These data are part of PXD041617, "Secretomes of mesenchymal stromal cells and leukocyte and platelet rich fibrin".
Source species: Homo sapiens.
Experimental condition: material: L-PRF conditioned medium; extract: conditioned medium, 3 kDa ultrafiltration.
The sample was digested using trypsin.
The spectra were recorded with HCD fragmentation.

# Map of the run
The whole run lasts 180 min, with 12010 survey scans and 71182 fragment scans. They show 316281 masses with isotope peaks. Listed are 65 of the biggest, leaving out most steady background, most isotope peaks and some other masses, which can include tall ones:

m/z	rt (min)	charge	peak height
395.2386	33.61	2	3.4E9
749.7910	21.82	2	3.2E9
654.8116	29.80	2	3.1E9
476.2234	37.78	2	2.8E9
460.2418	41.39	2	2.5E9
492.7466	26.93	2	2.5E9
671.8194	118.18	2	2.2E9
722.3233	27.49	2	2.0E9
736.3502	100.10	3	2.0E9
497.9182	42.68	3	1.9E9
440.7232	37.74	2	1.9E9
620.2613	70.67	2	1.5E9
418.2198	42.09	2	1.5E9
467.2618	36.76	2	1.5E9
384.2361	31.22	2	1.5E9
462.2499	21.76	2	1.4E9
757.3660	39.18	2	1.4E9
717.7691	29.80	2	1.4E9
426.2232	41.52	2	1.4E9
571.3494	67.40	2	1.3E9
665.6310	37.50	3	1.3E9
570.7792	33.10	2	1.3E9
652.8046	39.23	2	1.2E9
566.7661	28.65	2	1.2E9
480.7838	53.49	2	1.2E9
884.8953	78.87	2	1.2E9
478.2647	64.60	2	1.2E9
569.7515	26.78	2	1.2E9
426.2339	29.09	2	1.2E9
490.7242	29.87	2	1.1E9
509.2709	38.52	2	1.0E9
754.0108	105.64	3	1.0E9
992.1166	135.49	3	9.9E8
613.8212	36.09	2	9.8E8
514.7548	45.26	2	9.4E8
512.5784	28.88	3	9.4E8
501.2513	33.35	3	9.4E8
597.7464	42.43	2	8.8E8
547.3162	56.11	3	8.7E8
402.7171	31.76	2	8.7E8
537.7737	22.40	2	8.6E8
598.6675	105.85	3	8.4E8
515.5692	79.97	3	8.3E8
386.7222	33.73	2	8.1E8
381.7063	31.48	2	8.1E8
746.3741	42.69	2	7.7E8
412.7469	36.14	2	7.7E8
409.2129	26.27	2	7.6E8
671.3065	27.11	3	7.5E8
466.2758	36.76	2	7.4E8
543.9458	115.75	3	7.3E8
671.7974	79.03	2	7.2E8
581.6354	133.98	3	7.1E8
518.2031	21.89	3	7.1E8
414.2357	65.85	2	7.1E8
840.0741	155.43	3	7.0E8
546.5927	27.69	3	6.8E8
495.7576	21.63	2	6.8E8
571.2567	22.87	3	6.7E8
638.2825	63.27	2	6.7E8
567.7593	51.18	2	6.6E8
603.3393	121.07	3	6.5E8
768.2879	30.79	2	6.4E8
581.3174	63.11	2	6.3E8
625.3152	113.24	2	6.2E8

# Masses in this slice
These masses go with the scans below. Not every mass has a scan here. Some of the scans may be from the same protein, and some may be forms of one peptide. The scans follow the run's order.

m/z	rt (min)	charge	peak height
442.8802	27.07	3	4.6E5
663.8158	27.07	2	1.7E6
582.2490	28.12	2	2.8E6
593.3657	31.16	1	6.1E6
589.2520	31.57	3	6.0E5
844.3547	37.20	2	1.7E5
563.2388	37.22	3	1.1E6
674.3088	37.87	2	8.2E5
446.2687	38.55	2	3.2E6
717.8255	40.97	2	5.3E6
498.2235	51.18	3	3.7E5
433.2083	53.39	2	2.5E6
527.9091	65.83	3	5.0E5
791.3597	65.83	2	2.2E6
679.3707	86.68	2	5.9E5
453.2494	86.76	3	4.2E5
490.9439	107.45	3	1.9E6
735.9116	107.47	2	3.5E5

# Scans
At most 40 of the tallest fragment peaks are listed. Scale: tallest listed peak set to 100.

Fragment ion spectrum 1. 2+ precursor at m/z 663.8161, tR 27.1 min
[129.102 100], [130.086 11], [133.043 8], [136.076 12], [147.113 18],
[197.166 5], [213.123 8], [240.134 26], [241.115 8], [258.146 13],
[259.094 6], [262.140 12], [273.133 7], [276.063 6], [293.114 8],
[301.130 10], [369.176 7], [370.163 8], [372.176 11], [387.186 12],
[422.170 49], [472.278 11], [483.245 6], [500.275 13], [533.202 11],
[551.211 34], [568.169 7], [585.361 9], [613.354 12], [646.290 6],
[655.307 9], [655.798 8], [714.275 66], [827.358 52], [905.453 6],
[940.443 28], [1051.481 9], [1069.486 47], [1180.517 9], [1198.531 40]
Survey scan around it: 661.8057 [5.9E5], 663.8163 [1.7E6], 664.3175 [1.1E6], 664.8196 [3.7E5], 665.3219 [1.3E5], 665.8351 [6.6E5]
Marked peaks:
147.113	y1
262.140	y2
422.170	y3
551.211	y4
714.275	y5
827.358	y6
940.443	y7
1069.486	y8
1198.531	y9
258.146	b2
387.186	b3
500.275	b4
613.354	b5
905.453	b7
1180.517	b9
129.102	y1-H2O
130.086	y1-NH3
533.202	y4-H2O
1051.481	y8-H2O
240.134	b2-H2O
241.115	b2-NH3
369.176	b3-H2O
370.163	b3-NH3
483.245	b4-NH3
472.278	a4
585.361	a5
655.307	parent-NH3++
259.094	internal EE
276.063	internal C(+57.02)D
293.114	internal YE
372.176	internal EEI
568.169	internal YEC(+57.02)D
133.043	imm. C(cam)
136.076	imm. Y
Best hit: KEEIIYEC(+57.02)DK
Estimated confidence: confident
Could also be: none found

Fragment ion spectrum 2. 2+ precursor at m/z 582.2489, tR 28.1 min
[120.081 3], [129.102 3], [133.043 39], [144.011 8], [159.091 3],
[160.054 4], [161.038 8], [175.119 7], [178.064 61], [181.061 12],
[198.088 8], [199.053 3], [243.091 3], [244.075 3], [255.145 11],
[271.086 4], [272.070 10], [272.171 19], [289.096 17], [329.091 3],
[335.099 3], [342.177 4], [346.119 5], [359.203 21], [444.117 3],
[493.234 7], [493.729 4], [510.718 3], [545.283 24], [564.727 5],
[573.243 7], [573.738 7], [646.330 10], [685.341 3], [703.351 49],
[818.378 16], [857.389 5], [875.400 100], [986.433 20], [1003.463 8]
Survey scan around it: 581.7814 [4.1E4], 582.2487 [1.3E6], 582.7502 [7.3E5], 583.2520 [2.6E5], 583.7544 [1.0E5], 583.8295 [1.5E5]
Marked peaks:
175.119	y1
272.171	y2
359.203	y3
545.283	y4
646.330	y5
703.351	y6
818.378	y7
875.400	y8
1003.463	y9
289.096	b2
346.119	b3
255.145	y2-NH3
342.177	y3-NH3
685.341	y6-H2O
857.389	y8-H2O
986.433	y9-NH3
271.086	b2-H2O
272.070	b2-NH3
329.091	b3-NH3
444.117	b4-NH3
133.043	a1
573.243	parent-H2O++
573.738	parent-NH3++
159.091	imm. W
Best hit: C(+57.02)QGDGTWSPR
Estimated confidence: confident
Could also be: none found

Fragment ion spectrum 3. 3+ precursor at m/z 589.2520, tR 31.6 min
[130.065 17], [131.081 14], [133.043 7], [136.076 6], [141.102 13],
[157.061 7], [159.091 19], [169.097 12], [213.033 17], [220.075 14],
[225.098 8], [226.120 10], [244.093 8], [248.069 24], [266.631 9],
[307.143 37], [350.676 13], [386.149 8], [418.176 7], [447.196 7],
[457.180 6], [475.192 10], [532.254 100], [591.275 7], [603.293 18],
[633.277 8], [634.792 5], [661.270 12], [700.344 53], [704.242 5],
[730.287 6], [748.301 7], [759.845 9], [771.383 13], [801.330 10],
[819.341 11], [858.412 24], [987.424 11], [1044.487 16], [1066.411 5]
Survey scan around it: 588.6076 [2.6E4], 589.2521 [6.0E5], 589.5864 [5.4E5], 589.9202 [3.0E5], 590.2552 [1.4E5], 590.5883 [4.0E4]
Marked peaks:
307.143	y2
532.254	y4
266.631	y4++
603.293	y5
700.344	y6
350.676	y6++
771.383	y7
858.412	y8
1044.487	y9
591.275	y10++
634.792	y11++
759.845	y13++
248.069	b2
1066.411	b9
418.176	y3-NH3
704.242	b6-H2O
220.075	a2
141.102	internal AP-CO
169.097	internal AP
225.098	internal SH
226.120	internal PQ
386.149	internal PQC(+57.02)
475.192	internal SYSH
133.043	imm. C(cam)
136.076	imm. Y
159.091	imm. W
Best hit: SC(+57.02)SYSHWSAPAPQC(+57.02)K
Estimated confidence: confident
Could also be: none found

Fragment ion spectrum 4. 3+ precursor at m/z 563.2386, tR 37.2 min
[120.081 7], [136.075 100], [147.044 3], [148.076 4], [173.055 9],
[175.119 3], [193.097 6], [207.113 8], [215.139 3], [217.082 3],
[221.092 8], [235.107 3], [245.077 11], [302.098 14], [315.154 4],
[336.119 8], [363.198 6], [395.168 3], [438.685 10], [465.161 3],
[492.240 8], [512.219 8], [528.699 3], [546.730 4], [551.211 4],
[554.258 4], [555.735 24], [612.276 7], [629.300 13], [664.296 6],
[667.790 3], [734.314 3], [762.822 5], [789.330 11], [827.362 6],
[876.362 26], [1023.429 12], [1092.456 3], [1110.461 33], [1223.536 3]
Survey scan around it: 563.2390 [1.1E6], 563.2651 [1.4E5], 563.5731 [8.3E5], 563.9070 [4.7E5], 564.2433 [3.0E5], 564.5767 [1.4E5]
Marked peaks:
175.119	y1
363.198	y3
492.240	y4
629.300	y5
315.154	y5++
789.330	y6
395.168	y6++
876.362	y7
438.685	y7++
1023.429	y8
512.219	y8++
1110.461	y9
555.735	y9++
1223.536	y10
612.276	y10++
734.314	y12++
762.822	y13++
221.092	b2
336.119	b3
465.161	b4
1092.456	y9-H2O
546.730	y9-H2O++
667.790	y11-H2O++
193.097	a2
173.055	internal GD
207.113	internal SF-CO
217.082	internal DE-CO
235.107	internal SF
245.077	internal DE
302.098	internal GDE
120.081	imm. F
136.075	imm. Y
Best hit: YGDEISFSC(+57.02)HETSR
Estimated confidence: confident
Could also be: none found

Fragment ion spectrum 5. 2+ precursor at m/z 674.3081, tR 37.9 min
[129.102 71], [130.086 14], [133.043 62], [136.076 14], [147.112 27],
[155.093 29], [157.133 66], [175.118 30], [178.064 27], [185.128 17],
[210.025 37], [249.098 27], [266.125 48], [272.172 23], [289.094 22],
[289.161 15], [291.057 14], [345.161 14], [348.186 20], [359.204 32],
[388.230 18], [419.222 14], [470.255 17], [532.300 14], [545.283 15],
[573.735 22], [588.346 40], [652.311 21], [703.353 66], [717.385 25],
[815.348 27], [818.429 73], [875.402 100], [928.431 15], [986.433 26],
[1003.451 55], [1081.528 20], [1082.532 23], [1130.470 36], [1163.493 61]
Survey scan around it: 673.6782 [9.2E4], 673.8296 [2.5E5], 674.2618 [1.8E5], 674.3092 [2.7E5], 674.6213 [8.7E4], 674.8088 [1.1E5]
Relative to scan 2, the neutral mass is about 184.12 Da heavier. Shared peaks include scan 2's y1, y2, y3, y4, y6, y8 and y9.
Marked peaks:
175.118	y1
272.172	y2
359.204	y3
545.283	y4
703.353	y6
875.402	y8
1003.451	y9
1163.493	y10
185.128	b2
345.161	b3
986.433	y9-NH3
573.735	y10-NH3++
157.133	a2
289.094	internal C(+57.02)Q
133.043	imm. C(cam)
Best hit: AIC(+57.02)QGDGTWSPR
Estimated confidence: confident
Could also be: none found

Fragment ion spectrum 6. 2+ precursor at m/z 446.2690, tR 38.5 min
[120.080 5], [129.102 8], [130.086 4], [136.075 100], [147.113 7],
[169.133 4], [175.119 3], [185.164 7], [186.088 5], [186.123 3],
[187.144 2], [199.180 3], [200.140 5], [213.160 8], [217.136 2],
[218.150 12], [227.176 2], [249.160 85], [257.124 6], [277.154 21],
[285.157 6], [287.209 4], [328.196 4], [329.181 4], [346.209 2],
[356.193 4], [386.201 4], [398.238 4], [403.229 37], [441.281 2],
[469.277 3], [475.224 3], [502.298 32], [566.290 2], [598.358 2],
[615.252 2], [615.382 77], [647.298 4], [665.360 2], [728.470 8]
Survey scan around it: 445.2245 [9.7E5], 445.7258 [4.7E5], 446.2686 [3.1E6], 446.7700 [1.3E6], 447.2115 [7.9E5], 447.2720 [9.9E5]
Marked peaks:
147.113	y1
218.150	y2
346.209	y3
403.229	y4
502.298	y5
615.382	y6
728.470	y7
277.154	b2
129.102	y1-H2O
130.086	y1-NH3
200.140	y2-H2O
328.196	y3-H2O
329.181	y3-NH3
386.201	y4-NH3
598.358	y6-NH3
249.160	a2
185.164	internal LV-CO
186.088	internal GQ
199.180	internal IL-CO
213.160	internal LV
227.176	internal IL
257.124	internal GQA
285.157	internal VGQ
356.193	internal VGQA
398.238	internal LVGQ
136.075	imm. Y
Best hit: YILVGQAK
Estimated confidence: confident
Could also be: none found

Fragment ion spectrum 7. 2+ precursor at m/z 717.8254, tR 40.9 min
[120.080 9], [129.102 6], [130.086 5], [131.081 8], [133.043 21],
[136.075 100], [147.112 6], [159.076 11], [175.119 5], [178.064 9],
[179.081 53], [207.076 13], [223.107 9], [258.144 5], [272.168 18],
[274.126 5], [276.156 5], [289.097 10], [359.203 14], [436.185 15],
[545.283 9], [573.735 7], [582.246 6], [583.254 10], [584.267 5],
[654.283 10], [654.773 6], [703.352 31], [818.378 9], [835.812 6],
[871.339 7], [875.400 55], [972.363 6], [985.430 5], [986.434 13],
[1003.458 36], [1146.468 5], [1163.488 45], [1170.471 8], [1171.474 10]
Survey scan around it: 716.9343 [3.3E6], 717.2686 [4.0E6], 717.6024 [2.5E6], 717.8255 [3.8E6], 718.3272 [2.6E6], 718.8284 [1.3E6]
Against scan 5, the neutral mass is about 87.03 Da heavier. Shared peaks include scan 5's y1, y2, y3, y4, y6, y8 and y9.
Marked peaks:
175.119	y1
272.168	y2
359.203	y3
545.283	y4
703.352	y6
818.378	y7
875.400	y8
1003.458	y9
582.246	y10++
159.076	b2
986.434	y9-NH3
573.735	y10-NH3++
131.081	a2
289.097	internal C(+57.02)Q
133.043	imm. C(cam)
Best hit: SAIC(+57.02)QGDGTWSPR
Estimated confidence: confident
Could also be: none found

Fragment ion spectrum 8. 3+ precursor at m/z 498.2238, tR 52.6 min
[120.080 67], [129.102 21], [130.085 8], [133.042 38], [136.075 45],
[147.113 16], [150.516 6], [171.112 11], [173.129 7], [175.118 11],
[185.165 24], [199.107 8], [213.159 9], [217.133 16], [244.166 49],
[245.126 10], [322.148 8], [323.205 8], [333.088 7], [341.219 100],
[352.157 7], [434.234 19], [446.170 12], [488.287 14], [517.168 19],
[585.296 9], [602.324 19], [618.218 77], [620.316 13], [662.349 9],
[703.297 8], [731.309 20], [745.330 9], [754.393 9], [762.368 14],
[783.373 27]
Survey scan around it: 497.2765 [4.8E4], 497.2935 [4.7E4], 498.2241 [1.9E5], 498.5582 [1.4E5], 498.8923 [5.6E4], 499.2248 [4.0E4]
Marked peaks:
147.113	y1
244.166	y2
341.219	y3
171.112	y3++
488.287	y4
602.324	y5
762.368	y6
199.107	b2
446.170	b4
618.218	b6
731.309	b7
129.102	y1-H2O
130.085	y1-NH3
323.205	y3-H2O
745.330	y6-NH3
333.088	internal C(+57.02)GD
517.168	internal PSC(+57.02)GD
120.080	imm. F
133.042	imm. C(cam)
Best hit: TPSC(+57.02)GDIC(+57.02)NFPPK
Estimated confidence: confident
Could also be: none found

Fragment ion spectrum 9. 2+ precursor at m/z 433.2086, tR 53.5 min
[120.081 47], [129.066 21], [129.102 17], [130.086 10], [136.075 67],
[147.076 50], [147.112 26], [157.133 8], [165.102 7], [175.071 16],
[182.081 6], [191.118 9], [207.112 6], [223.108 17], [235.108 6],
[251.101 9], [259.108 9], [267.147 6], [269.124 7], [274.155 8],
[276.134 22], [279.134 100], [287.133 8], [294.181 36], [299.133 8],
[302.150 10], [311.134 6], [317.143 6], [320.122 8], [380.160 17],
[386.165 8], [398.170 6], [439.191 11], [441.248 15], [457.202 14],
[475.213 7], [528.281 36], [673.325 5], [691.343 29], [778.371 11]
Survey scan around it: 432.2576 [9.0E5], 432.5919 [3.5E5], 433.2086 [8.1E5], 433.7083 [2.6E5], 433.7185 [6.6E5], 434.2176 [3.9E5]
Marked peaks:
147.112	y1
294.181	y2
441.248	y3
528.281	y4
691.343	y5
778.371	y6
175.071	b2
129.102	y1-H2O
130.086	y1-NH3
320.122	b3-H2O
147.076	a2
207.112	internal SF-CO
223.108	internal SY-CO
235.108	internal SF
251.101	internal SY
380.160	internal YSF-H2O
398.170	internal YSF
120.081	imm. F
136.075	imm. Y
Best hit: SSYSFFK
Estimated confidence: confident
Could also be: none found

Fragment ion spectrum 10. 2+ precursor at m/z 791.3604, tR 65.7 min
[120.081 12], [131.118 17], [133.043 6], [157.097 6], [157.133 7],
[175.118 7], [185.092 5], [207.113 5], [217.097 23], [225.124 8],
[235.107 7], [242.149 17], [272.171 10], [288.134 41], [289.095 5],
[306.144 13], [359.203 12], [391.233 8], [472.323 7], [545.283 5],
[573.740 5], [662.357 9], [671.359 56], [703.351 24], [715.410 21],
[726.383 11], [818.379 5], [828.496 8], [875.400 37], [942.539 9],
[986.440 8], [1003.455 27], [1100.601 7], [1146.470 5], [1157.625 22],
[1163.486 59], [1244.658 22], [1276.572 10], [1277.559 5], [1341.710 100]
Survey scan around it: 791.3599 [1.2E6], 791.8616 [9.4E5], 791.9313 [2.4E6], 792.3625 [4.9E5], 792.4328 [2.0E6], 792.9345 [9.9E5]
Relative to scan 7, this peptide measures about 147.07 Da heavier. Shared peaks include scan 7's y1, y2, y3, y4, y6, y7, y8 and y9. Shifted by that mass: that scan's b2 to 306.144 (b3 here).
Marked peaks:
175.118	y1
272.171	y2
359.203	y3
545.283	y4
703.351	y6
818.379	y7
875.400	y8
1003.455	y9
1163.486	y10
1276.572	y11
235.107	b2
306.144	b3
986.440	y9-NH3
1146.470	y10-NH3
573.740	y10-NH3++
217.097	b2-H2O
288.134	b3-H2O
207.113	a2
157.097	internal SP-CO
185.092	internal SP
289.095	internal C(+57.02)Q
120.081	imm. F
133.043	imm. C(cam)
Best hit: FSAIC(+57.02)QGDGTWSPR
Estimated confidence: confident
Could also be: none found

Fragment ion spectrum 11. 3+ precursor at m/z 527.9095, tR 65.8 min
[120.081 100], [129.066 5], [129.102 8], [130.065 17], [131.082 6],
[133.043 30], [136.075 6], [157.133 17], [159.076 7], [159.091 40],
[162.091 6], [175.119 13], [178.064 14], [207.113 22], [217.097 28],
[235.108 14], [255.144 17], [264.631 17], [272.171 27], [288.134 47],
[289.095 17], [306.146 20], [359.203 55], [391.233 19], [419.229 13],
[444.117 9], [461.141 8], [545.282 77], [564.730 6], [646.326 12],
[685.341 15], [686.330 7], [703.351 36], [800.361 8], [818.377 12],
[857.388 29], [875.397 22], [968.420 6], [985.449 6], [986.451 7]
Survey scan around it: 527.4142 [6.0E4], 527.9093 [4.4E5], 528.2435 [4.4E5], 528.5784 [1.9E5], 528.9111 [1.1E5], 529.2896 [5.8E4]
The same neutral mass as scan 10, in a different charge state and at about the same time. The peaks in common include that scan's b3, y1, y2, y3, y4, y6, y7 and y8.
Marked peaks:
175.119	y1
272.171	y2
359.203	y3
545.282	y4
646.326	y5
703.351	y6
818.377	y7
875.397	y8
235.108	b2
306.146	b3
419.229	b4
255.144	y2-NH3
264.631	y4-NH3++
685.341	y6-H2O
686.330	y6-NH3
800.361	y7-H2O
857.388	y8-H2O
985.449	y9-H2O
217.097	b2-H2O
288.134	b3-H2O
207.113	a2
391.233	a4
131.082	internal SA-CO
159.076	internal SA
289.095	internal C(+57.02)Q
461.141	internal C(+57.02)QGD
120.081	imm. F
133.043	imm. C(cam)
159.091	imm. W
Best hit: FSAIC(+57.02)QGDGTWSPR
Estimated confidence: confident
Could also be: none found

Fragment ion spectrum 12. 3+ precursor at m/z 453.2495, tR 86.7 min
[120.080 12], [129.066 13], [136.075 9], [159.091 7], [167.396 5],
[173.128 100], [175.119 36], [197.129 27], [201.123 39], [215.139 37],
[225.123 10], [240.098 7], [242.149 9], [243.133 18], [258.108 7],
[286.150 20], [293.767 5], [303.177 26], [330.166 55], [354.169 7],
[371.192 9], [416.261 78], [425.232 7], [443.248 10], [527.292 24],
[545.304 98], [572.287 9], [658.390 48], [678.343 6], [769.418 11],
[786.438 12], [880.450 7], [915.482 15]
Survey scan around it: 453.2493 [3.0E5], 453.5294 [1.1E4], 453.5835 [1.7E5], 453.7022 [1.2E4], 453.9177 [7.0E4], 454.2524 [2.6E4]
Marked peaks:
175.119	y1
303.177	y2
416.261	y3
545.304	y4
658.390	y5
786.438	y6
915.482	y7
201.123	b2
330.166	b3
443.248	b4
572.287	b5
286.150	y2-NH3
527.292	y4-H2O
769.418	y6-NH3
425.232	b4-H2O
173.128	a2
215.139	internal LE-CO
225.123	internal LE-H2O
240.098	internal EQ-H2O
242.149	internal QL
243.133	internal LE
258.108	internal EQ
371.192	internal IEQ
Best hit: SLEIEQLELQR
Estimated confidence: confident
Could also be: none found

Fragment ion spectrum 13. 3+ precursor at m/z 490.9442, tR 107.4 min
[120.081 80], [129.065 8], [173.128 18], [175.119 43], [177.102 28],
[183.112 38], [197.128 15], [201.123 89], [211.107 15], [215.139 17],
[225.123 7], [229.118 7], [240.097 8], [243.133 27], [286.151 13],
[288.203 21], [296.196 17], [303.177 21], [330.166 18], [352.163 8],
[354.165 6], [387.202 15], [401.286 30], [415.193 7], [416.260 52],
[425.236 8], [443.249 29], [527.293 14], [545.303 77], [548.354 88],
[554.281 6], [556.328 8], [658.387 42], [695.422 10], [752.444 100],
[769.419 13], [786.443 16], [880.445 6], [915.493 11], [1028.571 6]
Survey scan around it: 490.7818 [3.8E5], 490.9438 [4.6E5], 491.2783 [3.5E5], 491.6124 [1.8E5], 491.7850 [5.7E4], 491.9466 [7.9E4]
Compared with scan 12, the neutral mass is about 113.08 Da heavier. Recurring here: that scan's y1, y2, y3, y4, y5, y6 and y7. Shifted by that mass: that scan's b3 to 443.249 (b4 here), b4 to 556.328 (b5 here).
Marked peaks:
175.119	y1
303.177	y2
416.260	y3
545.303	y4
658.387	y5
786.443	y6
915.493	y7
1028.571	y8
201.123	b2
443.249	b4
556.328	b5
286.151	y2-NH3
527.293	y4-H2O
769.419	y6-NH3
183.112	b2-H2O
296.196	b3-H2O
425.236	b4-H2O
173.128	a2
215.139	internal LE-CO
225.123	internal LE-H2O
243.133	internal LE
330.166	internal SLE
Best hit: LSLEIEQLELQR
Estimated confidence: confident
Could also be: none found

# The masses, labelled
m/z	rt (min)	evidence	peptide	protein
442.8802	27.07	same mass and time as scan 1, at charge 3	KEEIIYEC(+57.02)DK	C4BPA
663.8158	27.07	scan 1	KEEIIYEC(+57.02)DK	C4BPA
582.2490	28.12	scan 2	C(+57.02)QGDGTWSPR	C4BPA
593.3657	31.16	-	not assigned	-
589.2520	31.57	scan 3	SC(+57.02)SYSHWSAPAPQC(+57.02)K	C4BPA
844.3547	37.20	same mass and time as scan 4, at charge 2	YGDEISFSC(+57.02)HETSR	C4BPA
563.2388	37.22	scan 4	YGDEISFSC(+57.02)HETSR	C4BPA
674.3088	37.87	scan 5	AIC(+57.02)QGDGTWSPR	C4BPA
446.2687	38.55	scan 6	YILVGQAK	C4BPA
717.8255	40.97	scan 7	SAIC(+57.02)QGDGTWSPR	C4BPA
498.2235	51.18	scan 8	TPSC(+57.02)GDIC(+57.02)NFPPK	C4BPA
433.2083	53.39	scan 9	SSYSFFK	C4BPA
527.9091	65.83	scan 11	FSAIC(+57.02)QGDGTWSPR	C4BPA
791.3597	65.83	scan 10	FSAIC(+57.02)QGDGTWSPR	C4BPA
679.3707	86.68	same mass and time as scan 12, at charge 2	SLEIEQLELQR	C4BPA
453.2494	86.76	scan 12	SLEIEQLELQR	C4BPA
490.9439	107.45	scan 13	LSLEIEQLELQR	C4BPA
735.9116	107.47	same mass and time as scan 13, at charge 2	LSLEIEQLELQR	C4BPA

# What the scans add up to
- Scans 1, 2, 3, 4, 5, 6, 7, 8, 9, 10, 11, 12 and 13: 12 peptides of C4b-binding protein alpha chain (C4BPA, P04003). These scans cover residues 391-431, 441-456, 458-465, 467-481 and 574-585 of its 597 residues.